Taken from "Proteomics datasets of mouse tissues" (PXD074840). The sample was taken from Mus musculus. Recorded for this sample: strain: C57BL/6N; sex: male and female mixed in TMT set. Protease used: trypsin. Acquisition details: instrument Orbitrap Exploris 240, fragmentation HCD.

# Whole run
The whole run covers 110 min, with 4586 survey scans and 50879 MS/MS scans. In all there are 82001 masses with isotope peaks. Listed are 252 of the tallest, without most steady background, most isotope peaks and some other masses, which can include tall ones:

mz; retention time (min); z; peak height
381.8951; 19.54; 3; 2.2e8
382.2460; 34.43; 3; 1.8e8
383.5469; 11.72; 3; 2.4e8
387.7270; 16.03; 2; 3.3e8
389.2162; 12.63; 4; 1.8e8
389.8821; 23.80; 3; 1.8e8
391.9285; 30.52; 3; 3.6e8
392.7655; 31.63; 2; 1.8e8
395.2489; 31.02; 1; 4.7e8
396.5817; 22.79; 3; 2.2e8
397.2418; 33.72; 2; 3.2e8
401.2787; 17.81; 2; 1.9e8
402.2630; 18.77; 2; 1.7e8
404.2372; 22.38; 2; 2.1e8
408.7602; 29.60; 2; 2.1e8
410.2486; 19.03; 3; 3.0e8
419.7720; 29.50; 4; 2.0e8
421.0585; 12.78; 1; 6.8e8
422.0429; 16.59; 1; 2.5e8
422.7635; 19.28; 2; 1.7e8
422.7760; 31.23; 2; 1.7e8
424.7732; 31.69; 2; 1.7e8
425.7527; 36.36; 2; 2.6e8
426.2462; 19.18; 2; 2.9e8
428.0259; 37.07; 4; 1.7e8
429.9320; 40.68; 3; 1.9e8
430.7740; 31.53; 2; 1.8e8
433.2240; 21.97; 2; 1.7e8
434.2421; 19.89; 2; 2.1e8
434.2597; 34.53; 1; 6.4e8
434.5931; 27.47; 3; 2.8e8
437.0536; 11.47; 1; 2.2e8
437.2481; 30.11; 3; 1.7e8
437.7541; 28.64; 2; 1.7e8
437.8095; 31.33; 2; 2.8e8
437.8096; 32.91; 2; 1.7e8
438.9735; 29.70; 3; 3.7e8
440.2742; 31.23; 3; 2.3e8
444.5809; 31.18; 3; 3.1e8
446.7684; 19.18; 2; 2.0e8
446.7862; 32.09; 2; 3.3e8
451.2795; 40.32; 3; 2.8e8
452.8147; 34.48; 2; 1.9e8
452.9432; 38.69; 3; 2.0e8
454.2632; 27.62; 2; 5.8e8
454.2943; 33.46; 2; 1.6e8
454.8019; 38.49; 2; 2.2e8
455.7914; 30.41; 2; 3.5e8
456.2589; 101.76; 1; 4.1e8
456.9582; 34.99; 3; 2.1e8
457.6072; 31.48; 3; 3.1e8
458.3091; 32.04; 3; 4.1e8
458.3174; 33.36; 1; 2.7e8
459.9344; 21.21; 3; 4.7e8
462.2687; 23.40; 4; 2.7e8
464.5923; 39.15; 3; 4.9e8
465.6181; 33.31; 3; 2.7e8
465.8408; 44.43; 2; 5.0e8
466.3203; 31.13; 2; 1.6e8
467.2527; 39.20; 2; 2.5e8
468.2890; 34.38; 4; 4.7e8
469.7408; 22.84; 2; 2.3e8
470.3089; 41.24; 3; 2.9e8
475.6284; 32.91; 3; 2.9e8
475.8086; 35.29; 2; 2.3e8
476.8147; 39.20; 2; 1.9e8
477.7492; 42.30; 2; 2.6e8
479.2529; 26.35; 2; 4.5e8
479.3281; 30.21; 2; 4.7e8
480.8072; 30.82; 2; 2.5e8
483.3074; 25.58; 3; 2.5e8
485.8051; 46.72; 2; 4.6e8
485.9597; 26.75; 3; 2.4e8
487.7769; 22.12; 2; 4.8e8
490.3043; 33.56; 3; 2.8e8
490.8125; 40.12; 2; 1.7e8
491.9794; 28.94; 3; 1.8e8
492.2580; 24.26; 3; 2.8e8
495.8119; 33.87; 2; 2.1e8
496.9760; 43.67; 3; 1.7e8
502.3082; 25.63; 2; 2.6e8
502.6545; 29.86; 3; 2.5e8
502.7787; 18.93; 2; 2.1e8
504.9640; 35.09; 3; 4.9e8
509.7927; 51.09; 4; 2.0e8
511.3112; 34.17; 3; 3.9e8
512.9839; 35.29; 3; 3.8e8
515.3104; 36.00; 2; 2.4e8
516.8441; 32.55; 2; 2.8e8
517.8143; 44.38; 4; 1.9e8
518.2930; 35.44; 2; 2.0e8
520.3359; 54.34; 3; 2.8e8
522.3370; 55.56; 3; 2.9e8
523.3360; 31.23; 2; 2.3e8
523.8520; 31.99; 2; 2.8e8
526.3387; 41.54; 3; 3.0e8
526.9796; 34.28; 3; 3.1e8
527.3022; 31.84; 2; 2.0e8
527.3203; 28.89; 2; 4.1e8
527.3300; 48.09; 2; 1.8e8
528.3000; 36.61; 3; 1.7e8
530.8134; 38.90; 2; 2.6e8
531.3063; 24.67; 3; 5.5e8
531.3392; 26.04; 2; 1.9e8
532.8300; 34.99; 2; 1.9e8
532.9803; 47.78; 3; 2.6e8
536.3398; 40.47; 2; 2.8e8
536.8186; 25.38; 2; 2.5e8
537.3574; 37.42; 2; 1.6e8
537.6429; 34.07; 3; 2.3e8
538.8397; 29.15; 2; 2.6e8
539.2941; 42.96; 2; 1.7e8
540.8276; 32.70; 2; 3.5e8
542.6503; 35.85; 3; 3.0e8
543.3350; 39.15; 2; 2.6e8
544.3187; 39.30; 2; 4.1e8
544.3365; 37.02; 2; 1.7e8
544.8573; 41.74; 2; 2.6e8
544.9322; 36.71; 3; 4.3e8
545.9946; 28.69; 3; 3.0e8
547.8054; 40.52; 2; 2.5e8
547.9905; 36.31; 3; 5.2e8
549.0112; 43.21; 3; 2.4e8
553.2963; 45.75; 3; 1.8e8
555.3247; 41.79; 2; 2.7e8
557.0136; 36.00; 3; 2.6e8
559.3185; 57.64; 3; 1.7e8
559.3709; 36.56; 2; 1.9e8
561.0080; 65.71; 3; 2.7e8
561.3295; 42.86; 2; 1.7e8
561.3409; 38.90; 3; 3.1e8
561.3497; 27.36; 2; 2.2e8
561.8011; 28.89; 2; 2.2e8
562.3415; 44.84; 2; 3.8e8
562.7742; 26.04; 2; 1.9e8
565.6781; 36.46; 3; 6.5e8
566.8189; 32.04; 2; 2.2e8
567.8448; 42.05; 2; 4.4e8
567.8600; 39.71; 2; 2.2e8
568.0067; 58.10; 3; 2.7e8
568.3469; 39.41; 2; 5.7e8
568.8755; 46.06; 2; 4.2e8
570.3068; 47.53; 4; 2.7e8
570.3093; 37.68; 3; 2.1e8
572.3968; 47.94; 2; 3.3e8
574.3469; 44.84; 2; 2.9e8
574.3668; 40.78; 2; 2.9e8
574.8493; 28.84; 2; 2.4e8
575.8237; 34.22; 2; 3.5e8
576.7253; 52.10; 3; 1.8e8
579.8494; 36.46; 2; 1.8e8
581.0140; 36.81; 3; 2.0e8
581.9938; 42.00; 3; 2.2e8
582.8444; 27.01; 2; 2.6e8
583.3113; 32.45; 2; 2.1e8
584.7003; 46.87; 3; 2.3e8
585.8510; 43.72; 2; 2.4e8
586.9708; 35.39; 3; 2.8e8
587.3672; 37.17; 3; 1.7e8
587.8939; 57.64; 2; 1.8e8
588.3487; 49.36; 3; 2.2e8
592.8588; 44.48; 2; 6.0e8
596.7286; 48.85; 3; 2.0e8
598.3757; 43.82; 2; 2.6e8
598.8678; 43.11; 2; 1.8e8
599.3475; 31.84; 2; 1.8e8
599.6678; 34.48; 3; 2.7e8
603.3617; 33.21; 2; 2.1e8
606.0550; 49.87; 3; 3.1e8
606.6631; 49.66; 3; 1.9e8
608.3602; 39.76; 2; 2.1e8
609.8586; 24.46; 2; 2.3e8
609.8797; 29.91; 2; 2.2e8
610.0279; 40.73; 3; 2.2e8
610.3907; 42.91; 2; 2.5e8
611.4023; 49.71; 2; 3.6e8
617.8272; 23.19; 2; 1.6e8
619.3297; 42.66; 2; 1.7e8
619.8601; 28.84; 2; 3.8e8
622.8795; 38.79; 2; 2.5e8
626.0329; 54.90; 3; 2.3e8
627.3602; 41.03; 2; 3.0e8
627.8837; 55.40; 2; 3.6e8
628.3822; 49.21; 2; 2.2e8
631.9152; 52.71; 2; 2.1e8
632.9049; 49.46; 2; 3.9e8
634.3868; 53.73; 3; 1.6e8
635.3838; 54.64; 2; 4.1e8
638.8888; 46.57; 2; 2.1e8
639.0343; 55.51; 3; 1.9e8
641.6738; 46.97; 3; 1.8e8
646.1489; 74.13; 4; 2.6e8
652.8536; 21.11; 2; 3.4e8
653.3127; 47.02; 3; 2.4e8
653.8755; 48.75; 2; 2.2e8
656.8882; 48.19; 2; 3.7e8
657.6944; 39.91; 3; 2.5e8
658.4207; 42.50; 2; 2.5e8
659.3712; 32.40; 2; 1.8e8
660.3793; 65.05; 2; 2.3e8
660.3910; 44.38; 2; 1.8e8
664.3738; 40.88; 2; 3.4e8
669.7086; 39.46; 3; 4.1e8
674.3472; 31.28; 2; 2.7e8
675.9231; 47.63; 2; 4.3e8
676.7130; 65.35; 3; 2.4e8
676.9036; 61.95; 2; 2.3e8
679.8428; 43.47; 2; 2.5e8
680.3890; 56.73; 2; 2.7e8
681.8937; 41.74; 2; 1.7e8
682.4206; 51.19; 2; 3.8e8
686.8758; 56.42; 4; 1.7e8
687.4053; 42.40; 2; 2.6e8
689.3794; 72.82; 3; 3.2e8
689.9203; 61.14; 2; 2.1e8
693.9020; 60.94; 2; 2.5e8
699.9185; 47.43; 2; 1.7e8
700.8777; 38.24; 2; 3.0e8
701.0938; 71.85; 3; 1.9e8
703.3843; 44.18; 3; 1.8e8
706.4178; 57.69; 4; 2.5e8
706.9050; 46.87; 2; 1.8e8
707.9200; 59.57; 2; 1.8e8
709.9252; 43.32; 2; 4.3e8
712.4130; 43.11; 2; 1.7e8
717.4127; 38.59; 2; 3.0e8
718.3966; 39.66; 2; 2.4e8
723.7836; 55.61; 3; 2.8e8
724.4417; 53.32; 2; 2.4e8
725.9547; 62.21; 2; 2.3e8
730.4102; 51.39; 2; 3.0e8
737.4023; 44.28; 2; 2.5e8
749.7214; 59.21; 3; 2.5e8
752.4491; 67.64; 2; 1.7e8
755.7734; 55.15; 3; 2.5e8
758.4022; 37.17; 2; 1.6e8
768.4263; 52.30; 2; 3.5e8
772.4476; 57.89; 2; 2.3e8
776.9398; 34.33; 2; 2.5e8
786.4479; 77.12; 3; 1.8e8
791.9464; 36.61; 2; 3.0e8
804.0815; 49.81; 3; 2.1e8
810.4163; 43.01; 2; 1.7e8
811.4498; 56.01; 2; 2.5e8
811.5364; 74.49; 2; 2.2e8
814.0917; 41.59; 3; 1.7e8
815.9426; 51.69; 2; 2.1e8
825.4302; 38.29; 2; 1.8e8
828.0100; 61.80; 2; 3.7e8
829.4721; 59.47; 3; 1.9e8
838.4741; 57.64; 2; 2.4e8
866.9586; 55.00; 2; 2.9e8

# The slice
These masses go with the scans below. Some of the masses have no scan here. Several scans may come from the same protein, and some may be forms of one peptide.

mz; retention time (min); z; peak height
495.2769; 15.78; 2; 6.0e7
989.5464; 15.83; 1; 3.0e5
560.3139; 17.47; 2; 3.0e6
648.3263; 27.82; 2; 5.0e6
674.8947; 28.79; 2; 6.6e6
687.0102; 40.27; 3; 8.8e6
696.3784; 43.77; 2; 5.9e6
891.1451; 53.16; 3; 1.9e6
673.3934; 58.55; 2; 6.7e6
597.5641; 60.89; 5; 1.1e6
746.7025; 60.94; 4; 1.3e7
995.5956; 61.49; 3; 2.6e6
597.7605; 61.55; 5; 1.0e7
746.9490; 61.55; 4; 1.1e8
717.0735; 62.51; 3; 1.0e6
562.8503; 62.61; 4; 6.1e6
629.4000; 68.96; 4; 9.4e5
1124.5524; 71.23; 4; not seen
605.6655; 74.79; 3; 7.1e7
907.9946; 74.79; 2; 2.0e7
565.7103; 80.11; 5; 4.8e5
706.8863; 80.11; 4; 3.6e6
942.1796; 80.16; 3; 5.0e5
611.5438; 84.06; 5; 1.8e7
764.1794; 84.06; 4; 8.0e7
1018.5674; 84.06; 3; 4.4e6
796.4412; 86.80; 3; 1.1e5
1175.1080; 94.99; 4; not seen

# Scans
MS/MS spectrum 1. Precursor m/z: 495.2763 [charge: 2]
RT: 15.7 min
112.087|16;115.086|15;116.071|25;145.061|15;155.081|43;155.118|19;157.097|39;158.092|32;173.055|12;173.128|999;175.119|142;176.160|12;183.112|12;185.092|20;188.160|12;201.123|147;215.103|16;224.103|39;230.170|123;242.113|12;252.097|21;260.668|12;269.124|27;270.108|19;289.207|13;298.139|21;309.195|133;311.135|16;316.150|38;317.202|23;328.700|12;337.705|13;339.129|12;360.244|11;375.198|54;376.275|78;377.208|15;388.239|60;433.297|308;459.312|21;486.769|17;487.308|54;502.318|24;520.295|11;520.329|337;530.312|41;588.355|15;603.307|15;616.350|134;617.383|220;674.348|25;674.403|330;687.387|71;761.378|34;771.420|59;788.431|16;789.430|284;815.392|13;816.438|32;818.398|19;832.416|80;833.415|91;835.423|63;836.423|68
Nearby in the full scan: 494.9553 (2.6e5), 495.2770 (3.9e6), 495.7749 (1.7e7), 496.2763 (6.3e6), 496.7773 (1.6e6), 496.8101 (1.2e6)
Marked peaks: 145.061 [int(SG)] | 155.081 [int(GP)] | 157.097 [int(PS-CO)] | 173.055 [int(DG)] | 173.128 [a2] | 183.112 [b2-H2O] | 185.092 [int(PS)] | 201.123 [b2] | 215.103 [int(VD)] | 224.103 [int(GPS-H2O)] | 230.170 [tag ion] | 242.113 [int(GPS)] | 270.108 [int(DGP)] | 298.139 [b3-H2O] | 309.195 [y4^2+] | 316.150 [b3] | 328.700 [y5-H2O^2+] | 337.705 [y5^2+] | 376.275 [y1] | 433.297 [y2] | 502.318 [y3-H2O] | 520.329 [y3] | 617.383 [y4] | 674.403 [y5] | 771.420 [y6-H2O] | 789.430 [y6]
Best hit: TVDGPSGK[TMT6plex] (0.99)

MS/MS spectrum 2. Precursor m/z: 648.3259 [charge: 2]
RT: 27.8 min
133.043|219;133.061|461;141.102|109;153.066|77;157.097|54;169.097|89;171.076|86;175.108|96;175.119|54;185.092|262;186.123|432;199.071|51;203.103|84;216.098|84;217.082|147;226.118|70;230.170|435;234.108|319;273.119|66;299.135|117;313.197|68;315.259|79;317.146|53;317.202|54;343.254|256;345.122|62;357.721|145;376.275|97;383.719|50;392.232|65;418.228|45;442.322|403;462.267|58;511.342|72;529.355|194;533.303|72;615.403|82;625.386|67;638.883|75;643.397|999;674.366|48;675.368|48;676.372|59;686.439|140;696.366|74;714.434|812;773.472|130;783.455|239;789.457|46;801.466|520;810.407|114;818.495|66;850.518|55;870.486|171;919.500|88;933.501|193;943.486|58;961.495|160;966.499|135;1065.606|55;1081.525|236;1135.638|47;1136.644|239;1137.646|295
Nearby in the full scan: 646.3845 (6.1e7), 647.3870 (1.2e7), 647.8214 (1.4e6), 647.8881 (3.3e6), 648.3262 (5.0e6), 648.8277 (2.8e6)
Marked peaks: 133.043 [immonium C(cam)] | 133.061 [y1] | 175.108 [int(TT-CO)] | 185.092 [int(TT-H2O)] | 203.103 [int(TT)] | 216.098 [y2-H2O] | 217.082 [y2-NH3] | 230.170 [tag ion] | 234.108 [y2] | 273.119 [int(SNA)] | 315.259 [a1] | 317.146 [y3-H2O] | 343.254 [b1] | 442.322 [b2] | 511.342 [b3-H2O] | 529.355 [b3] | 615.403 [a4] | 625.386 [b4-H2O] | 643.397 [b4] | 686.439 [a5] | 714.434 [b5] | 773.472 [a6] | 783.455 [b6-H2O] | 801.466 [b6] | 933.501 [a7] | 943.486 [b7-H2O] | 961.495 [b7]
Best hit: [TMT6plex]-IVSNASC[Carbamidomethyl]TTN (0.99)

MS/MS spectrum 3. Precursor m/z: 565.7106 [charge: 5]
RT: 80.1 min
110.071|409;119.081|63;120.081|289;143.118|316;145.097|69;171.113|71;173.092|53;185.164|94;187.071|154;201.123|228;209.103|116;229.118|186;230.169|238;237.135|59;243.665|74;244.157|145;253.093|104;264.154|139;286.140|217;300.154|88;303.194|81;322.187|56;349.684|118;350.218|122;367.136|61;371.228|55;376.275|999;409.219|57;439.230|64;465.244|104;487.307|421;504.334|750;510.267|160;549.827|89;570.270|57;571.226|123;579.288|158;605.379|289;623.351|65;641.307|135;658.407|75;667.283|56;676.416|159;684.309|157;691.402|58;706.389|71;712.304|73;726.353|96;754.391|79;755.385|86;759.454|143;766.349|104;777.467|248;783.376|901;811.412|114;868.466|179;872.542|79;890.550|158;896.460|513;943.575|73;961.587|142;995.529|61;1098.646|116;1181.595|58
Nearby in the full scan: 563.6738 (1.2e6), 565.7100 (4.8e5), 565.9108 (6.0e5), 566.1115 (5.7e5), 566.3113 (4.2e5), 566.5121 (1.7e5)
Marked peaks: 110.071 [immonium H] | 120.081 [immonium F] | 143.118 [int(GI-CO)] | 145.097 [int(TA-CO)] | 171.113 [int(GI)] | 173.092 [int(TA)] | 185.164 [a2] | 187.071 [int(EG)] | 201.123 [int(TV)] | 209.103 [int(HA)] | 229.118 [int(VE)] | 230.169 [tag ion] | 237.135 [int(VH)] | 244.157 [y2-NH3^2+] | 253.093 [int(HD)] | 286.140 [int(VEG)] | 300.154 [int(EGL)] | 303.194 [y3^2+] | 322.187 [int(HAI)] | 350.218 [b3] | 367.136 [int(HDN)] | 376.275 [y1] | 409.219 [int(TVHA)] | 439.230 [int(TTVH)] | 465.244 [b4] | 487.307 [y2-NH3] | 504.334 [y2] | 549.827 [y8^2+] | 579.288 [b5] | 605.379 [y3] | 658.407 [y4-H2O] | 676.416 [y4] | 691.402 [y11-H2O^2+] | 726.353 [b6] | 755.385 [a7] | 759.454 [y5-H2O] | 766.349 [b7-NH3] | 777.467 [y5] | 783.376 [b7] | 868.466 [a8] | 872.542 [y6-H2O] | 890.550 [y6] | 896.460 [b8] | 943.575 [y7-H2O] | 961.587 [y7] | 995.529 [b9] | 1098.646 [y8] | 1181.595 [b11]
Best hit: VIHDNFGIVEGLMTTVHAITATQK[TMT6plex] (0.99)

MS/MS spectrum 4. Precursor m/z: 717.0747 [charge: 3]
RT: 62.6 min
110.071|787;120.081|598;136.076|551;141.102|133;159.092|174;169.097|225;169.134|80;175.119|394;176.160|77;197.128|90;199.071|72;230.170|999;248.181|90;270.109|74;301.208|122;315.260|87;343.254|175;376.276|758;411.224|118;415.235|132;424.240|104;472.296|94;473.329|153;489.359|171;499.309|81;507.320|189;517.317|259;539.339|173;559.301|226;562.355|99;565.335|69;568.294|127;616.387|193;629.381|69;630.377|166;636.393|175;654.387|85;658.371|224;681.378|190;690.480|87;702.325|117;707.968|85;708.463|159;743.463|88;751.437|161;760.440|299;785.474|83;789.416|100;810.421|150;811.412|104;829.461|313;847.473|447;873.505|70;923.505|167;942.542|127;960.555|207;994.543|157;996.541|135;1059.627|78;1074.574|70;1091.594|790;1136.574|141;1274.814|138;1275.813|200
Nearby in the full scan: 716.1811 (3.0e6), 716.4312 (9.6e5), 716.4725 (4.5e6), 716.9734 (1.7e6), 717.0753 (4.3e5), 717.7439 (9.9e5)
Marked peaks: 120.081 [immonium F] | 175.119 [y1] | 230.170 [tag ion] | 315.260 [a1] | 343.254 [b1] | 472.296 [b2] | 507.320 [b5^2+] | 559.301 [y5-H2O] | 811.412 [y7] | 1136.574 [y10]
Best hit: [TMT6plex]-LESPK[TMT6plex]PVESFASMLR (0.90)

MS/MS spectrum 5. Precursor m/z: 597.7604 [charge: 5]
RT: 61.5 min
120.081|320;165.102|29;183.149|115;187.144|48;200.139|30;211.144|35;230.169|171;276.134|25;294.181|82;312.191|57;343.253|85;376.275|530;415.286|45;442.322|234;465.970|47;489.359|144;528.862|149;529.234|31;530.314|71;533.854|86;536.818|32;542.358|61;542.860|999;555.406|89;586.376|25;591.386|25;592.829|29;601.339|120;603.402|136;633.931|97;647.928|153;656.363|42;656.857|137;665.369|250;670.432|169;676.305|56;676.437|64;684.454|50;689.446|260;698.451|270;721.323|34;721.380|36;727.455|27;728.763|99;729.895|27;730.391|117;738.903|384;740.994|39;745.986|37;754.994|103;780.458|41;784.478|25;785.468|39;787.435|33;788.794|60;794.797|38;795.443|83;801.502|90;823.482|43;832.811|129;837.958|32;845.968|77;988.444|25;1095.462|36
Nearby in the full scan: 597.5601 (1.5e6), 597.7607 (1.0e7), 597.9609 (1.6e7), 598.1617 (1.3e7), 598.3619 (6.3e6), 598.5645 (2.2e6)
Marked peaks: 120.081 [immonium F] | 183.149 [int(PI-CO)] | 211.144 [int(PI)] | 230.169 [tag ion] | 276.134 [int(FQ)] | 294.181 [int(PIT-H2O)] | 312.191 [int(PIT)] | 343.253 [b1] | 376.275 [y1] | 415.286 [int(GK[TMT6plex])] | 442.322 [b2] | 489.359 [y2] | 529.234 [int(QERD)] | 530.314 [int(N[Deamidated]GK[TMT6plex])] | 533.854 [b6-H2O^2+] | 536.818 [y7^2+] | 542.860 [b6^2+] | 555.406 [b3] | 586.376 [y3-NH3] | 591.386 [b7^2+] | 592.829 [y8-NH3^2+] | 601.339 [y8^2+] | 603.402 [y3] | 647.928 [b8^2+] | 656.363 [y9-H2O^2+] | 656.857 [y9-NH3^2+] | 665.369 [y9^2+] | 670.432 [b4] | 689.446 [b9-H2O^2+] | 698.451 [b9^2+] | 727.455 [b5] | 728.763 [b15^3+] | 729.895 [y10-H2O^2+] | 730.391 [y10-NH3^2+] | 738.903 [y10^2+] | 745.986 [b10-H2O^2+] | 754.994 [b10^2+] | 784.478 [y5-NH3] | 794.797 [b17^3+] | 795.443 [y11^2+] | 801.502 [y5] | 832.811 [b18^3+] | 845.968 [y12^2+]
Best hit: [TMT6plex]-LVIN[Deamidated]GK[TMT6plex]PITIFQERDPTNIK[TMT6plex] (0.99)

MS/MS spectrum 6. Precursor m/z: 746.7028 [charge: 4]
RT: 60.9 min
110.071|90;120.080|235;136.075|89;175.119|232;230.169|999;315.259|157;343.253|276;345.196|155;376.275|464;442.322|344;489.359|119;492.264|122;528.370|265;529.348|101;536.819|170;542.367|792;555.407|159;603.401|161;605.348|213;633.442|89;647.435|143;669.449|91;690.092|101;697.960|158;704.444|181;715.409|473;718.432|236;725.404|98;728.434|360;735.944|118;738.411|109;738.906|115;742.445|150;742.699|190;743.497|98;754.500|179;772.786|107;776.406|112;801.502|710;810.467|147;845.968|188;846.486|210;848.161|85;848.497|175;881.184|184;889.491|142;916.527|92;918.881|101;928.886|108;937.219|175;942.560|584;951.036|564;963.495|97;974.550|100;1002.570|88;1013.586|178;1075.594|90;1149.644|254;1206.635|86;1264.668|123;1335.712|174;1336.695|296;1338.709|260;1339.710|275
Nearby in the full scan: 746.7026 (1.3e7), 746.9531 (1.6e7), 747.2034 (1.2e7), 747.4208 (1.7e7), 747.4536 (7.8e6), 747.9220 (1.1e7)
Compared with scan 5, this peptide measures about 0.98 Da lighter. The peaks in common include that scan's b3, y1, y2, y3, y5, y7^2+, y10^2+ and y12^2+. Shifted by that mass, divided by the ion's charge: that scan's b4 to 669.449, b6^2+ to 542.367, b8^2+ to 647.435, b9^2+ to 697.960, b10^2+ to 754.500.
Marked peaks: 120.080 [immonium F] | 230.169 [tag ion] | 315.259 [a1] | 343.253 [b1] | 376.275 [y1] | 442.322 [b2] | 489.359 [y2] | 536.819 [y7^2+] | 542.367 [b6^2+] | 555.407 [b3] | 603.401 [y3] | 647.435 [b8^2+] | 669.449 [b4] | 690.092 [b14^3+] | 697.960 [b9^2+] | 704.444 [y4] | 728.434 [b15^3+] | 738.906 [y10^2+] | 742.445 [parent-NH3^4+] | 742.699 [parent-NH3^4+ isotope] | 754.500 [b10^2+] | 801.502 [y5] | 810.467 [y17^3+] | 845.968 [y12^2+] | 848.161 [y18^3+] | 848.497 [y18^3+ isotope] | 881.184 [y19^3+] | 916.527 [y6] | 951.036 [y14^2+]
Best hit: [TMT6plex]-LVINGK[TMT6plex]PITIFQERDPTNIK[TMT6plex] (0.99)
Likely interfering peptide: [TMT6plex]-DFLLQQTMLR, 2+, precursor 747.42. Ions: 175.119 [y1] | 492.264 [b2] | 605.348 [b3] | 718.432 [b4] | 776.406 [y6] | 846.486 [b5] | 889.491 [y7] | 974.550 [b6] | 1002.570 [y8] | 1075.594 [b7] | 1149.644 [y9] | 1206.635 [b8]

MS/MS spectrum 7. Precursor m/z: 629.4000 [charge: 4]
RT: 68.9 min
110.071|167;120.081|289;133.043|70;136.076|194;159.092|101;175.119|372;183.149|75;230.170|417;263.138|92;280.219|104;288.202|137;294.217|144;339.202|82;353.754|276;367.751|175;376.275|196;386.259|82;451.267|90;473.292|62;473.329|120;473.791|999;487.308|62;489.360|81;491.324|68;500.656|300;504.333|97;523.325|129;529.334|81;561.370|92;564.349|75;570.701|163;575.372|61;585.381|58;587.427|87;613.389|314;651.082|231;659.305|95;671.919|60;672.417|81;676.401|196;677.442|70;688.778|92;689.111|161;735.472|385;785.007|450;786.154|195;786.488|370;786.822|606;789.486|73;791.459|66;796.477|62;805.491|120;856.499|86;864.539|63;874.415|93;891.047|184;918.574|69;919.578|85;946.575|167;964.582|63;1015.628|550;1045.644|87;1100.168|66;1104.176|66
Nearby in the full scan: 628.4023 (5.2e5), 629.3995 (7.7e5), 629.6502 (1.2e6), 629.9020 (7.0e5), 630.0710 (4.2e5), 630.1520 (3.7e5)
Marked peaks: 120.081 [immonium F] | 136.076 [immonium Y] | 175.119 [y1] | 230.170 [tag ion] | 288.202 [y2] | 294.217 [b1^2+] | 339.202 [int(PLQ)] | 367.751 [b2^2+] | 451.267 [y3] | 473.791 [b4^2+] | 500.656 [b7^3+] | 523.325 [b5^2+] | 564.349 [y4] | 570.701 [b9^3+] | 587.427 [b1] | 613.389 [b10^3+] | 651.082 [b11^3+] | 688.778 [b12^3+] | 689.111 [b12^3+ isotope] | 735.472 [y10^2+] | 785.007 [y11^2+] | 805.491 [y6] | 891.047 [y13^2+] | 918.574 [y7] | 919.578 [b10^2+] | 946.575 [b4] | 964.582 [y14^2+] | 1015.628 [y8] | 1045.644 [b5]
Best hit: [TMT6plex]-K[TMT6plex]FPDVPK[TMT6plex]PLQILYIR (0.99)

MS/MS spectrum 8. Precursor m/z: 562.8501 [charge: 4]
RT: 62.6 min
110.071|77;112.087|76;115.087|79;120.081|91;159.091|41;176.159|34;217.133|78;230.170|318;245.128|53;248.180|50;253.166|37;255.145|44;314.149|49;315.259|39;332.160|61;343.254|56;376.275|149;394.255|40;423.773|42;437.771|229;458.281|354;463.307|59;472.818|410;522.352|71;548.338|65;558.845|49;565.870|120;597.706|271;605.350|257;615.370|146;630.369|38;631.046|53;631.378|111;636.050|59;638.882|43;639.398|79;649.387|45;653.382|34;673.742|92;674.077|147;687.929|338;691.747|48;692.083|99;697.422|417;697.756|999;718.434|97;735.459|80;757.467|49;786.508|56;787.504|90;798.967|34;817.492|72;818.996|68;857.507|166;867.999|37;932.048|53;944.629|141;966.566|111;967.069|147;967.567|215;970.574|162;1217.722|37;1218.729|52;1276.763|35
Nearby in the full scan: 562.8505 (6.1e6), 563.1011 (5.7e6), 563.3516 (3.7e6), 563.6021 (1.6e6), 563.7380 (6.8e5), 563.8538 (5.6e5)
Marked peaks: 112.087 [immonium R-NH3] | 120.081 [immonium F] | 230.170 [tag ion] | 314.149 [int(PFS-H2O)] | 315.259 [a1] | 332.160 [int(PFS)] | 343.254 [b1] | 376.275 [y1] | 437.771 [b5^2+] | 458.281 [b2] | 472.818 [y4^2+] | 522.352 [y5^2+] | 565.870 [y6^2+] | 597.706 [y11^3+] | 605.350 [b3] | 636.050 [y12^3+] | 639.398 [y7^2+] | 687.929 [y8^2+] | 718.434 [b4] | 757.467 [y9-NH3^2+] | 857.507 [b5-NH3] | 944.629 [y4]
Best hit: [TMT6plex]-LDFLRPFSVPNK[TMT6plex]K[TMT6plex] (0.99)

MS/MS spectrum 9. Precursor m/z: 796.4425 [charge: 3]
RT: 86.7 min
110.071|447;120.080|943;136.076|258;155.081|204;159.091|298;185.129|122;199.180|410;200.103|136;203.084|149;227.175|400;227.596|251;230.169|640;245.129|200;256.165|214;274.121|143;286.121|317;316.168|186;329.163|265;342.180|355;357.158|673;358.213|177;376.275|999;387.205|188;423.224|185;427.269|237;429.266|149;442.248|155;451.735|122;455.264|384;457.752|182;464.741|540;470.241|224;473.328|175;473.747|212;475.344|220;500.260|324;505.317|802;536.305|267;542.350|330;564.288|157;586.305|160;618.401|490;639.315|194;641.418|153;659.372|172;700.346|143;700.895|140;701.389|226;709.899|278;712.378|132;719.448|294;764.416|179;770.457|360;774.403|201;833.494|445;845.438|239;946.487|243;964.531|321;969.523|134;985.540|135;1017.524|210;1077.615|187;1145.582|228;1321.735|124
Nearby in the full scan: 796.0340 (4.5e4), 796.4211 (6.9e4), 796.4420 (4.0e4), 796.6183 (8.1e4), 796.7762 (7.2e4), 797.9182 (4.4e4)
Marked peaks: 120.080 [immonium F] | 199.180 [a2] | 227.175 [b2] | 230.169 [tag ion] | 274.121 [int(MAA)] | 286.121 [int(PGM)] | 316.168 [int(LMA)] | 342.180 [int(PPF)] | 357.158 [int(APGM)] | 358.213 [b3] | 376.275 [y1] | 387.205 [int(LMAA)] | 455.264 [int(IPPF)] | 470.241 [int(PGMAI)] | 505.317 [y2] | 586.305 [int(PPFIM)] | 618.401 [y3] | 700.346 [int(PPFIMN)] | 700.895 [y10-H2O^2+] | 701.389 [y10-NH3^2+] | 709.899 [y10^2+] | 719.448 [y4] | 833.494 [y5] | 964.531 [y6] | 969.523 [b10] | 1077.615 [y7] | 1321.735 [y9]
Best hit: ILMAAPGMAIPPFIMNTLEK[TMT6plex] (0.99)

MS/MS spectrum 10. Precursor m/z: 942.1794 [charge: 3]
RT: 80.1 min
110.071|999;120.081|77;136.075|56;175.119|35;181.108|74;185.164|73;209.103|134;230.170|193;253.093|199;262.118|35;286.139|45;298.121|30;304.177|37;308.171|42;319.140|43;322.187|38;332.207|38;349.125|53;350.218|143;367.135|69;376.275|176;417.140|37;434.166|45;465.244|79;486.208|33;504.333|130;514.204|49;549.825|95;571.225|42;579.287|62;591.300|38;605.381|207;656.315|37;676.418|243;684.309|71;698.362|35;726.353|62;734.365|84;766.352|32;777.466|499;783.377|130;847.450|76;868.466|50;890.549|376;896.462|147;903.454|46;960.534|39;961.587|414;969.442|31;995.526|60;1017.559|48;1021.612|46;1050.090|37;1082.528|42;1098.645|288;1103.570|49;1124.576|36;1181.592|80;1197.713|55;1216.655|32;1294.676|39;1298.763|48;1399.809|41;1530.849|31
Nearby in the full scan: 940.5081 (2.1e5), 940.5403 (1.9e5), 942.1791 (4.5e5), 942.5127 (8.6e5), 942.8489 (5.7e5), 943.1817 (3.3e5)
Same neutral mass as scan 3, in a different charge state and at about the same time. Recurring here: that scan's y2, y3, y4, y5, y6, y7, y8 and y8^2+.
Marked peaks: 110.071 [immonium H] | 120.081 [immonium F] | 181.108 [int(HA-CO)] | 185.164 [a2] | 209.103 [int(HA)] | 230.170 [tag ion] | 253.093 [int(HD)] | 262.118 [int(NF)] | 286.139 [int(VEG)] | 308.171 [int(VHA)] | 319.140 [int(NFG)] | 322.187 [int(HAI)] | 332.207 [b3-H2O] | 350.218 [b3] | 367.135 [int(HDN)] | 376.275 [y1] | 434.166 [int(DNFG)] | 465.244 [b4] | 504.333 [y2] | 514.204 [int(HDNF)] | 549.825 [y8^2+] | 579.287 [b5] | 591.300 [b11^2+] | 605.381 [y3] | 676.418 [y4] | 698.362 [a6] | 726.353 [b6] | 766.352 [b7-NH3] | 777.466 [y5] | 783.377 [b7] | 868.466 [a8] | 890.549 [y6] | 896.462 [b8] | 961.587 [y7] | 995.526 [b9] | 1050.090 [y18^2+] | 1098.645 [y8] | 1124.576 [b10] | 1181.592 [b11] | 1197.713 [y9] | 1294.676 [b12] | 1298.763 [y10] | 1399.809 [y11] | 1530.849 [y12]
Best hit: VIHDNFGIVEGLMTTVHAITATQK[TMT6plex] (0.99)

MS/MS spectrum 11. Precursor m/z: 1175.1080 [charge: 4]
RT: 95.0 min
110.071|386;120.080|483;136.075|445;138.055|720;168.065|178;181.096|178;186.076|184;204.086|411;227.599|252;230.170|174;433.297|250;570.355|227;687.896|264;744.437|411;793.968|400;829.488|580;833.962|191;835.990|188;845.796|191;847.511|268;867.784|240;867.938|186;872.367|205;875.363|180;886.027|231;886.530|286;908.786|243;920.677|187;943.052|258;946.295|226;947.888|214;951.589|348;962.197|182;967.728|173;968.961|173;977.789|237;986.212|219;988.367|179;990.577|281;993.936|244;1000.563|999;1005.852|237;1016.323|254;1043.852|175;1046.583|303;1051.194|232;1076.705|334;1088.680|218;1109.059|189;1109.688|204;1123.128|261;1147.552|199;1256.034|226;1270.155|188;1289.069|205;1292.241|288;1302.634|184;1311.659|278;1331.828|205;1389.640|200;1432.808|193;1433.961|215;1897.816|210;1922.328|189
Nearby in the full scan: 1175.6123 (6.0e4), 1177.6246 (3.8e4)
Marked peaks: 110.071 [immonium H] | 120.080 [immonium F] | 136.075 [immonium Y] | 230.170 [tag ion] | 433.297 [y2] | 570.355 [y3] | 687.896 [b9^2+] | 744.437 [b10^2+] | 793.968 [b11^2+] | 829.488 [b12^2+] | 886.027 [b13^2+] | 886.530 [b13^2+ isotope] | 943.052 [b14^2+] | 1000.563 [b15^2+] | 1147.552 [y8-NH3] | 1311.659 [y9]
Best hit: [TMT6plex]-AAIC[Carbamidomethyl]SGK[TMT6plex]VEIVAINDPFIDLNYMVYMFQYDSTHGK[TMT6plex] (0.90)

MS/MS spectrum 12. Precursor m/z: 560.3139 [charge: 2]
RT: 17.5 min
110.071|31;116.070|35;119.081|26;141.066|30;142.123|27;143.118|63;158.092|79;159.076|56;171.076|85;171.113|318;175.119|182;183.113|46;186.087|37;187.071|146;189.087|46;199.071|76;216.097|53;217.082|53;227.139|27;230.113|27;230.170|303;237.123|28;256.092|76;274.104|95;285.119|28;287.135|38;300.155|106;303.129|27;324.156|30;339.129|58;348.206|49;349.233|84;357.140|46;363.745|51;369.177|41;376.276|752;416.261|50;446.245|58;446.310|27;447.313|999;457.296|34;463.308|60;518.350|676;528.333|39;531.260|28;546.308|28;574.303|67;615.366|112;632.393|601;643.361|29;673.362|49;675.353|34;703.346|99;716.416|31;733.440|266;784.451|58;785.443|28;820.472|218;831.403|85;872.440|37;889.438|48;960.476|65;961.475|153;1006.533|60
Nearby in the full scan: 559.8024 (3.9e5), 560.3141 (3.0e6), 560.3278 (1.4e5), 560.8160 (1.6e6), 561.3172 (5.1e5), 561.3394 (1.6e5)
Marked peaks: 143.118 [a2] | 158.092 [int(NA-CO)] | 159.076 [int(GE-CO)] | 171.076 [int(ST-H2O)] | 171.113 [b2] | 186.087 [int(NA)] | 187.071 [int(GE)] | 189.087 [int(ST)] | 199.071 [int(ES-H2O)] | 216.097 [int(TN)] | 217.082 [int(ES)] | 230.170 [tag ion] | 256.092 [int(GES-H2O)] | 274.104 [int(GES)] | 285.119 [int(STN-H2O)] | 287.135 [int(TNA)] | 300.155 [b3] | 303.129 [int(STN)] | 369.177 [b4-H2O] | 376.276 [y1] | 447.313 [y2] | 518.350 [y3] | 615.366 [y4-NH3] | 632.393 [y4] | 716.416 [y5-NH3] | 733.440 [y5] | 820.472 [y6] | 1006.533 [y8]
Best hit: LGESTNAAK[TMT6plex] (0.99)

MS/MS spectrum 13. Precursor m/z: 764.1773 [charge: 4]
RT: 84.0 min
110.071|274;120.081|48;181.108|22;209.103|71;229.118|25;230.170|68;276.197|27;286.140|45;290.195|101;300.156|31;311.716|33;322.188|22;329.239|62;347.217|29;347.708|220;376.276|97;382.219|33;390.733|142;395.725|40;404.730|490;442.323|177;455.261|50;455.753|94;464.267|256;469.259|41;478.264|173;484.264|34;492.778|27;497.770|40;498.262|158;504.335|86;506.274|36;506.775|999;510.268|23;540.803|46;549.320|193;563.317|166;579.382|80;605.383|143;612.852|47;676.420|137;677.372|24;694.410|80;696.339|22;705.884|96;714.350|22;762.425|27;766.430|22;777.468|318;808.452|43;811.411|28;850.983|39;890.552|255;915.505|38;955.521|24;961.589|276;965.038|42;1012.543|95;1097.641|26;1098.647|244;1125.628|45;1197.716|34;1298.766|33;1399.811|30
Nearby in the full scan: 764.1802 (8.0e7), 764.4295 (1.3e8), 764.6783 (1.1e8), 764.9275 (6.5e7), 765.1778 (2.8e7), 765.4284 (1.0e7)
Against scan 3, this peptide measures about 229.16 Da heavier. Shared peaks include that scan's y1, y2, y3, y4, y5, y6, y7 and y8. Moved by the same mass: that scan's b3 to 579.382, b4 to 694.410, b5 to 808.452, b6 to 955.521, b7 to 1012.543.
Marked peaks: 110.071 [immonium H] | 120.081 [immonium F] | 181.108 [int(HA-CO)] | 209.103 [int(HA)] | 229.118 [int(VE)] | 230.170 [tag ion] | 286.140 [int(VEG)] | 290.195 [b3^2+] | 300.156 [int(EGL)] | 322.188 [int(HAI)] | 329.239 [b1] | 347.708 [b4^2+] | 376.276 [y1] | 395.725 [b5-H2O^2+] | 404.730 [b5^2+] | 442.323 [b2] | 469.259 [b6-H2O^2+] | 478.264 [b6^2+] | 497.770 [b7-H2O^2+] | 498.262 [b7-NH3^2+] | 504.335 [y2] | 506.775 [b7^2+] | 563.317 [b8^2+] | 579.382 [b3] | 605.383 [y3] | 612.852 [b9^2+] | 676.420 [y4] | 677.372 [b10^2+] | 694.410 [b4] | 705.884 [b11^2+] | 762.425 [b12^2+] | 777.468 [y5] | 808.452 [b5] | 850.983 [y14^2+] | 890.552 [y6] | 915.505 [y15^2+] | 955.521 [b6] | 961.589 [y7] | 965.038 [y16^2+] | 1012.543 [b7] | 1098.647 [y8] | 1125.628 [b8] | 1197.716 [y9] | 1298.766 [y10] | 1399.811 [y11]
Best hit: [TMT6plex]-VIHDNFGIVEGLMTTVHAITATQK[TMT6plex] (0.99)

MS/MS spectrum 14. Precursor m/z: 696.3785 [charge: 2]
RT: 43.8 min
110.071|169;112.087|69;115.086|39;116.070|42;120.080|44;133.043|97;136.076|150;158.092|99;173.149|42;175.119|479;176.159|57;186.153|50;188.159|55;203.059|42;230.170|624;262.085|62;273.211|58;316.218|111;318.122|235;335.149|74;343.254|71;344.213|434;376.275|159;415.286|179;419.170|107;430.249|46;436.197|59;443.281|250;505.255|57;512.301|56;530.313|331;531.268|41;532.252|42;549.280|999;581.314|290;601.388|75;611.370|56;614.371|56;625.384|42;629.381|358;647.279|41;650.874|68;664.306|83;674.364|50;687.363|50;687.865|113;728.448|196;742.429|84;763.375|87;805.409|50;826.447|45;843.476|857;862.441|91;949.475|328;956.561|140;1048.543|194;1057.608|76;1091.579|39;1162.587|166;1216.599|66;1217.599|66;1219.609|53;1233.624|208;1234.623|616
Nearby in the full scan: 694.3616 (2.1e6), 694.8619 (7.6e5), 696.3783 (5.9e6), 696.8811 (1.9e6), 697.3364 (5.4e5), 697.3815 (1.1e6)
Marked peaks: 112.087 [immonium R-NH3] | 133.043 [immonium C(cam)] | 158.092 [y1-NH3] | 175.119 [y1] | 230.170 [tag ion] | 262.085 [int(TC[Carbamidomethyl])] | 316.218 [a1] | 318.122 [y2-NH3] | 335.149 [y2] | 344.213 [b1] | 415.286 [a2] | 419.170 [y3-NH3] | 436.197 [y3] | 443.281 [b2] | 512.301 [b3-H2O] | 530.313 [b3] | 531.268 [y4-H2O] | 532.252 [y4-NH3] | 549.280 [y4] | 601.388 [a4] | 611.370 [b4-H2O] | 629.381 [b4] | 647.279 [y5-NH3] | 664.306 [y5] | 687.865 [parent-NH3^2+] | 728.448 [b5] | 763.375 [y6] | 826.447 [b6-NH3] | 843.476 [b6] | 862.441 [y7] | 949.475 [y8] | 956.561 [b7] | 1048.543 [y9] | 1057.608 [b8]
Best hit: [TMT6plex]-NVSVVDLTC[Carbamidomethyl]R (0.99)

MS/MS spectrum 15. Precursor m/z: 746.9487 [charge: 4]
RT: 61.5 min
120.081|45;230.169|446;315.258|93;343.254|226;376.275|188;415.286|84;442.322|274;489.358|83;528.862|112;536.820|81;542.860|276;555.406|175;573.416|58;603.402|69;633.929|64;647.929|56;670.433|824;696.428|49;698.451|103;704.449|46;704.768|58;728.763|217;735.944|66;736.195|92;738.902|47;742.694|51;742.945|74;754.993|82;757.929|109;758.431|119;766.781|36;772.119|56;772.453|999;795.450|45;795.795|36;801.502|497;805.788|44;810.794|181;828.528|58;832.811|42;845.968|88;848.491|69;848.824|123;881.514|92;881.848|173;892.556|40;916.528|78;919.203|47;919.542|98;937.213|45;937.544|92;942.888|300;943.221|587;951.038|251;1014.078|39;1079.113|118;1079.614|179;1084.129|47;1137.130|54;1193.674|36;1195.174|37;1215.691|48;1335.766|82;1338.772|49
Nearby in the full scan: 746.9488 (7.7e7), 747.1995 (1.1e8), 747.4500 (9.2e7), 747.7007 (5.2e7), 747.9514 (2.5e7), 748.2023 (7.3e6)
Same neutral mass as scan 5, in a different charge state and at about the same time. Shared peaks include that scan's y1, y2, y3, y5, y7^2+, y10^2+, y11^2+ and y12^2+.
Marked peaks: 120.081 [immonium F] | 230.169 [tag ion] | 315.258 [a1] | 343.254 [b1] | 376.275 [y1] | 415.286 [int(GK[TMT6plex])] | 442.322 [b2] | 489.358 [y2] | 536.820 [y7^2+] | 542.860 [b6^2+] | 555.406 [b3] | 603.402 [y3] | 647.929 [b8^2+] | 670.433 [b4] | 698.451 [b9^2+] | 704.449 [y4] | 728.763 [b15^3+] | 738.902 [y10^2+] | 742.694 [parent-NH3^4+] | 742.945 [parent-NH3^4+ isotope] | 754.993 [b10^2+] | 772.453 [y16^3+] | 795.450 [y11^2+] | 801.502 [y5] | 810.794 [y17^3+] | 828.528 [b11^2+] | 832.811 [b18^3+] | 845.968 [y12^2+] | 848.491 [y18^3+] | 848.824 [y18^3+ isotope] | 881.514 [y19^3+] | 881.848 [y19^3+ isotope] | 892.556 [b12^2+] | 916.528 [y6] | 951.038 [y14^2+] | 1084.129 [b15-NH3^2+] | 1215.691 [y17^2+]
Best hit: [TMT6plex]-LVIN[Deamidated]GK[TMT6plex]PITIFQERDPTNIK[TMT6plex] (0.99)

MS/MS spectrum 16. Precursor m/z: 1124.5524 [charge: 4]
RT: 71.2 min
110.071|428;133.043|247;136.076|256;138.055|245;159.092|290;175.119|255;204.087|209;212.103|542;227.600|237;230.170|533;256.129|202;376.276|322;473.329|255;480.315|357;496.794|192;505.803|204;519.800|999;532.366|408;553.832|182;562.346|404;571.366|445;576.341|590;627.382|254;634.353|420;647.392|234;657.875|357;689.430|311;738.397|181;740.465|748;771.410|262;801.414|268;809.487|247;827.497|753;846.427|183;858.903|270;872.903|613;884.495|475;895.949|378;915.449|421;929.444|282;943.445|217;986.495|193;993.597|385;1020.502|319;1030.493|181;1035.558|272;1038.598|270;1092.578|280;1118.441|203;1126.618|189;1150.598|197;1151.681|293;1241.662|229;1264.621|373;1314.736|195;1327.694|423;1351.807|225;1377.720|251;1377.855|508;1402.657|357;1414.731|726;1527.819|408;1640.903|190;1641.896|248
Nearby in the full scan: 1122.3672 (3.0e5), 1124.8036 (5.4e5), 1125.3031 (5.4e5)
Marked peaks: 110.071 [immonium H] | 133.043 [immonium C(cam)] | 136.076 [immonium Y] | 175.119 [y1] | 212.103 [int(PN)] | 230.170 [tag ion] | 480.315 [b2] | 519.800 [b7^2+] | 576.341 [b8^2+] | 627.382 [b3] | 634.353 [y6] | 657.875 [b9^2+] | 740.465 [b4] | 771.410 [y7] | 809.487 [b5-H2O] | 827.497 [b5] | 846.427 [b12^2+] | 884.495 [y8] | 1038.598 [b7] | 1126.618 [y10] | 1151.681 [b8] | 1314.736 [b9] | 1327.694 [y12] | 1414.731 [y13] | 1527.819 [y14] | 1640.903 [y15] | 1641.896 [y15 isotope]
Best hit: [TMT6plex]-IHFISPNIYC[Carbamidomethyl]C[Carbamidomethyl]GAGTAADTDMTTQLISSNLELHSLTTGR (0.90)

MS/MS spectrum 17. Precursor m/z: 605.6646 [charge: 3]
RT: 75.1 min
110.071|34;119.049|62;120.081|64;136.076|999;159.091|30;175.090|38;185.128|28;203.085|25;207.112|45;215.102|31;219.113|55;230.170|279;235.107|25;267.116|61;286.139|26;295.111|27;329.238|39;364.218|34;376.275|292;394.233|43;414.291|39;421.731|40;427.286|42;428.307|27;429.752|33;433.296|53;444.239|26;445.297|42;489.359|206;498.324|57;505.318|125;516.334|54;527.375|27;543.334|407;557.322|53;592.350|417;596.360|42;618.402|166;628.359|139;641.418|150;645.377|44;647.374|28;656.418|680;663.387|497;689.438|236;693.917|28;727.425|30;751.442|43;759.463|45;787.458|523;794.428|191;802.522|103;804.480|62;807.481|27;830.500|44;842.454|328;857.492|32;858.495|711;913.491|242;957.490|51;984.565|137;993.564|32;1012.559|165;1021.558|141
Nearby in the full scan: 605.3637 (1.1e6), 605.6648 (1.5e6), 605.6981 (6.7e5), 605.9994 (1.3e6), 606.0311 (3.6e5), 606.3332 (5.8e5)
Marked peaks: 136.076 [immonium Y] | 175.090 [int(MA-CO)] | 203.085 [int(MA)] | 207.112 [int(AY-CO)] | 215.102 [int(VD)] | 230.170 [tag ion] | 235.107 [int(AY)] | 267.116 [int(YM-CO)] | 295.111 [int(YM)] | 329.238 [b1] | 427.286 [int(SK[TMT6plex]-H2O)] | 428.307 [b2] | 445.297 [int(SK[TMT6plex])] | 498.324 [int(ASK[TMT6plex]-H2O)] | 505.318 [y2] | 516.334 [int(ASK[TMT6plex])] | 543.334 [b3] | 592.350 [y3] | 645.377 [y4-H2O] | 647.374 [int(MASK[TMT6plex])] | 656.418 [b4] | 663.387 [y4] | 759.463 [a5] | 787.458 [b5] | 794.428 [y5] | 830.500 [a6] | 858.495 [b6] | 957.490 [y6] | 993.564 [a7] | 1021.558 [b7]
Best hit: [TMT6plex]-VVDLMAYMASK[TMT6plex]E (0.99)

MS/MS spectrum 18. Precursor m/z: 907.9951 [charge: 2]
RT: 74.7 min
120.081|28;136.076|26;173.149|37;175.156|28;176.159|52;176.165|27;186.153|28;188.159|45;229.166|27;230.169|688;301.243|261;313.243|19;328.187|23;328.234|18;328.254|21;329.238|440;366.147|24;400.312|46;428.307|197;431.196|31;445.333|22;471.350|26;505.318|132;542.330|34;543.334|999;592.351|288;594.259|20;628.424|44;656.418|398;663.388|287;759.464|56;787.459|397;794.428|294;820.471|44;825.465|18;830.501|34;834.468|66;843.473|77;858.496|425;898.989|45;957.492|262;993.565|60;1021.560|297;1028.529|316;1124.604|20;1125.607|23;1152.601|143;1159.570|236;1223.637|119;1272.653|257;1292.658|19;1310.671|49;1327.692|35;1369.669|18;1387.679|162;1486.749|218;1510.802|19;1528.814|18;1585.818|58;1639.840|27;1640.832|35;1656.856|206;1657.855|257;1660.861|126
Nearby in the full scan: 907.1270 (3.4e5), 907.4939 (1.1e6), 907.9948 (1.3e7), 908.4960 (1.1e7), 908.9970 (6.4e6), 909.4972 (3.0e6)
Same neutral mass as scan 17, at another charge and at about the same time. Recurring here: that scan's b5, b6, b7, y2, y3, y4, y5 and y6.
Marked peaks: 136.076 [immonium Y] | 230.169 [tag ion] | 301.243 [a1] | 328.187 [int(VDL)] | 329.238 [b1] | 366.147 [int(MAY)] | 400.312 [a2] | 428.307 [b2] | 431.196 [int(DLMA)] | 505.318 [y2] | 543.334 [b3] | 592.351 [y3] | 628.424 [a4] | 656.418 [b4] | 663.388 [y4] | 759.464 [a5] | 787.459 [b5] | 794.428 [y5] | 825.465 [b11-H2O^2+] | 830.501 [a6] | 834.468 [b11^2+] | 858.496 [b6] | 898.989 [parent-H2O^2+] | 957.492 [y6] | 993.565 [a7] | 1021.560 [b7] | 1028.529 [y7] | 1124.604 [a8] | 1125.607 [a8 isotope] | 1152.601 [b8] | 1159.570 [y8] | 1223.637 [b9] | 1272.653 [y9] | 1292.658 [b10-H2O] | 1310.671 [b10] | 1369.669 [y10-H2O] | 1387.679 [y10] | 1486.749 [y11]
Best hit: [TMT6plex]-VVDLMAYMASK[TMT6plex]E (0.99)

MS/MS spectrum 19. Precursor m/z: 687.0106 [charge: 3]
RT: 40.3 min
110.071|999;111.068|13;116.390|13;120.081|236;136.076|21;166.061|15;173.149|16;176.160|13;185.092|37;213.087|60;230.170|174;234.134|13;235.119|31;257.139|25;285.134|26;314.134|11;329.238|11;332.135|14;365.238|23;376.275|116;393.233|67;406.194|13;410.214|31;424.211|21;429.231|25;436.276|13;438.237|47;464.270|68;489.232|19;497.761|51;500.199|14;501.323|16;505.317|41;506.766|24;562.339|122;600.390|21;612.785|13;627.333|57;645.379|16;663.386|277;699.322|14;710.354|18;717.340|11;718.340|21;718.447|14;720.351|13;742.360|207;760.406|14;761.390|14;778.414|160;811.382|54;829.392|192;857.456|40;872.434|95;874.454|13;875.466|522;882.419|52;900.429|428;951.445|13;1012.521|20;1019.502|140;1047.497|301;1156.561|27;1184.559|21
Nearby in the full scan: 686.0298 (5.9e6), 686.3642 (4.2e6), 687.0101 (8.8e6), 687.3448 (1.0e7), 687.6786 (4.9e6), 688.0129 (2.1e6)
Marked peaks: 110.071 [immonium H] | 120.081 [immonium F] | 136.076 [immonium Y] | 185.092 [int(PD-CO)] | 213.087 [int(PD)] | 230.170 [tag ion] | 235.119 [int(HP)] | 257.139 [int(FH-CO)] | 285.134 [int(FH)] | 314.134 [int(PDT)] | 365.238 [a1] | 376.275 [y1] | 393.233 [b1] | 429.231 [y6-H2O^2+] | 436.276 [a2] | 438.237 [y6^2+] | 464.270 [b2] | 497.761 [y7-H2O^2+] | 500.199 [int(PDTGE)] | 505.317 [y2] | 506.766 [y7^2+] | 562.339 [y3] | 627.333 [b3] | 645.379 [y4-H2O] | 663.386 [y4] | 742.360 [b4] | 760.406 [y5-H2O] | 761.390 [y5-NH3] | 778.414 [y5] | 811.382 [b5-H2O] | 829.392 [b5] | 857.456 [y6-H2O] | 872.434 [a6] | 875.466 [y6] | 882.419 [b6-H2O] | 900.429 [b6] | 1012.521 [y7] | 1019.502 [a7] | 1047.497 [b7] | 1156.561 [a8] | 1184.559 [b8]
Best hit: [TMT6plex]-YAYDSAFHPDTGEK[TMT6plex] (0.99)

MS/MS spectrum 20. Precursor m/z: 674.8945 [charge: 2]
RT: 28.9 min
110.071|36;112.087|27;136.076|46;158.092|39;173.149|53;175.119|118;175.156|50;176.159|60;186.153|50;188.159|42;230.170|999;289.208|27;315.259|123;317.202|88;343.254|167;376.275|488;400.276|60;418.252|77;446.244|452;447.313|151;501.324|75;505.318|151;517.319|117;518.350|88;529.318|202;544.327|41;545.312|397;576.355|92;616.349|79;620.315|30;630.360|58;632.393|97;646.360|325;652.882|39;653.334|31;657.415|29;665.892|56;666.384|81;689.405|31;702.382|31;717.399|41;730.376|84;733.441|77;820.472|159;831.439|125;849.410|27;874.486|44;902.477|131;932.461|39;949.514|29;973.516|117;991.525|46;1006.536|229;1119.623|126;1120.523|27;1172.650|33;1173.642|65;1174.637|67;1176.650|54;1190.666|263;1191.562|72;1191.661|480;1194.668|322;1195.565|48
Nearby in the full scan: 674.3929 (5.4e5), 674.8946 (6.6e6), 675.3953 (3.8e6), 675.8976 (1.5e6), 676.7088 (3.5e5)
Compared with scan 12, this peptide measures about 229.16 Da heavier. Recurring here: scan 12's y1, y2, y3, y4, y5, y6 and y8. Shifted by that mass: scan 12's b2 to 400.276, b3 to 529.318.
Marked peaks: 230.170 [tag ion] | 315.259 [a1] | 343.254 [b1] | 376.275 [y1] | 400.276 [b2] | 447.313 [y2] | 501.324 [a3] | 518.350 [y3] | 529.318 [b3] | 616.349 [b4] | 632.393 [y4] | 665.892 [parent-H2O^2+] | 666.384 [parent-NH3^2+] | 689.405 [a5] | 717.399 [b5] | 733.441 [y5] | 820.472 [y6] | 831.439 [b6] | 874.486 [a7] | 902.477 [b7] | 949.514 [y7] | 973.516 [b8] | 1006.536 [y8]
Best hit: [TMT6plex]-LGESTNAAK[TMT6plex] (0.99)

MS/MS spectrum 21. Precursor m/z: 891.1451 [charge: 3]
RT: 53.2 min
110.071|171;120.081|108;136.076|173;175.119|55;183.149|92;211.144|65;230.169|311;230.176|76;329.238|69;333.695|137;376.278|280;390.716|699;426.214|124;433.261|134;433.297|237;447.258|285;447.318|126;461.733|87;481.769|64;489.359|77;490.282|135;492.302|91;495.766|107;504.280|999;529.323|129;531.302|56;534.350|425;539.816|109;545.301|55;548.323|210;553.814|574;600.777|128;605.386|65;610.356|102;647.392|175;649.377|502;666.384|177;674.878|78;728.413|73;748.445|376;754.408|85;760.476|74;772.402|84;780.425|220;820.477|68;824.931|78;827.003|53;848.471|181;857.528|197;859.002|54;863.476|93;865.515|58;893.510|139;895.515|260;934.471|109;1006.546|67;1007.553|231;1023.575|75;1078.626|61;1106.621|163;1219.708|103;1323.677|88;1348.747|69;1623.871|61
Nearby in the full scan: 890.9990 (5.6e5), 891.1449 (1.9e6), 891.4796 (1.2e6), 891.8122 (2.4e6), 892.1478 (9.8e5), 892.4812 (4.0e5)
Marked peaks: 110.071 [immonium H] | 120.081 [immonium F] | 333.695 [b4^2+] | 376.278 [y1] | 390.716 [b5^2+] | 447.258 [b6^2+] | 447.318 [y2] | 495.766 [b7-NH3^2+] | 504.280 [b7^2+] | 529.323 [b3] | 534.350 [y3] | 545.301 [b8-NH3^2+] | 553.814 [b8^2+] | 610.356 [b9^2+] | 649.377 [y4] | 666.384 [b4] | 674.878 [b10^2+] | 748.445 [y5] | 780.425 [b5] | 824.931 [b13^2+] | 865.515 [a6] | 893.510 [b6] | 895.515 [y6] | 1006.546 [y7-NH3] | 1007.553 [b7] | 1023.575 [y7] | 1078.626 [a8] | 1106.621 [b8] | 1219.708 [b9] | 1323.677 [y10] | 1348.747 [b10]
Best hit: [TMT6plex]-LGEHNINVLEGNEQFVDSAK[TMT6plex] (0.99)

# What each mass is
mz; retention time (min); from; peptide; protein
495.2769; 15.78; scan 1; TVDGPSGK[TMT6plex]; Gapdh
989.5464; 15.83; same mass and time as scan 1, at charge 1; TVDGPSGK[TMT6plex]; Gapdh
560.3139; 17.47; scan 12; LGESTNAAK[TMT6plex]; Sfxn1
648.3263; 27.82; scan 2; [TMT6plex]-IVSNASC[Carbamidomethyl]TTN; Gapdh (or a close relative)
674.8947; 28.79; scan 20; [TMT6plex]-LGESTNAAK[TMT6plex]; Sfxn1
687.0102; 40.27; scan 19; [TMT6plex]-YAYDSAFHPDTGEK[TMT6plex]; Sfxn1
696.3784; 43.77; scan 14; [TMT6plex]-NVSVVDLTC[Carbamidomethyl]R; Gapdh (or a close relative)
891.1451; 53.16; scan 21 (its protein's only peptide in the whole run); [TMT6plex]-LGEHNINVLEGNEQFVDSAK[TMT6plex]; Prss2 (rests on one peptide)
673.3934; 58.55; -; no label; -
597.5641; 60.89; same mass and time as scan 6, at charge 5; [TMT6plex]-LVINGK[TMT6plex]PITIFQERDPTNIK[TMT6plex]; Gapdh
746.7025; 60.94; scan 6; [TMT6plex]-LVINGK[TMT6plex]PITIFQERDPTNIK[TMT6plex]; Gapdh
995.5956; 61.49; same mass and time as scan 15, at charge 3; [TMT6plex]-LVIN[Deamidated]GK[TMT6plex]PITIFQERDPTNIK[TMT6plex]; Gapdh
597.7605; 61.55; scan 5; [TMT6plex]-LVIN[Deamidated]GK[TMT6plex]PITIFQERDPTNIK[TMT6plex]; Gapdh
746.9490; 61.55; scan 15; [TMT6plex]-LVIN[Deamidated]GK[TMT6plex]PITIFQERDPTNIK[TMT6plex]; Gapdh
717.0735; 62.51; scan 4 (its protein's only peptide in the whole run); [TMT6plex]-LESPK[TMT6plex]PVESFASMLR; Mrps28 (rests on one peptide)
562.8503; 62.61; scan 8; [TMT6plex]-LDFLRPFSVPNK[TMT6plex]K[TMT6plex]; Psmb7
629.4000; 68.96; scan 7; [TMT6plex]-K[TMT6plex]FPDVPK[TMT6plex]PLQILYIR; Flad1
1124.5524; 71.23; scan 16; [TMT6plex]-IHFISPNIYC[Carbamidomethyl]C[Carbamidomethyl]GAGTAADTDMTTQLISSNLELHSLTTGR; Psmb7
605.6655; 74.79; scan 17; [TMT6plex]-VVDLMAYMASK[TMT6plex]E; Gapdh
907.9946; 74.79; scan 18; [TMT6plex]-VVDLMAYMASK[TMT6plex]E; Gapdh
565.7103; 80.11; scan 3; VIHDNFGIVEGLMTTVHAITATQK[TMT6plex]; Gapdh
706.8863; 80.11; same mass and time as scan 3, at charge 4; VIHDNFGIVEGLMTTVHAITATQK[TMT6plex]; Gapdh
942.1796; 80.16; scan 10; VIHDNFGIVEGLMTTVHAITATQK[TMT6plex]; Gapdh
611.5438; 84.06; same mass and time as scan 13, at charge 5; [TMT6plex]-VIHDNFGIVEGLMTTVHAITATQK[TMT6plex]; Gapdh
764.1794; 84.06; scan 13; [TMT6plex]-VIHDNFGIVEGLMTTVHAITATQK[TMT6plex]; Gapdh
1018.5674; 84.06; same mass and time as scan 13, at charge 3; [TMT6plex]-VIHDNFGIVEGLMTTVHAITATQK[TMT6plex]; Gapdh
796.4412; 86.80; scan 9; ILMAAPGMAIPPFIMNTLEK[TMT6plex]; Sfxn1
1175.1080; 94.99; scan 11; [TMT6plex]-AAIC[Carbamidomethyl]SGK[TMT6plex]VEIVAINDPFIDLNYMVYMFQYDSTHGK[TMT6plex]; Gapdh

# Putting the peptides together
- Scans 1, 2, 3, 5, 6, 10, 11, 13, 14, 15, 17 and 18: 7 peptides of Glyceraldehyde-3-phosphate dehydrogenase (Gapdh, P16858). These scans cover residues 19-53, 65-84, 144-153, 161-192, 237-246 and 322-333 of its 333 residues. 2 of the peptides could also come from a close relative.
- Scans 8 and 16: 2 peptides of Proteasome subunit beta type-7 (Psmb7, P70195). These scans cover residues 77-115 and 226-238 of its 277 residues.
- Scans 9, 12, 19 and 20: 3 peptides of Sideroflexin-1 (Sfxn1, Q99JR1). These scans cover residues 73-86, 215-223 and 234-253 of its 322 residues.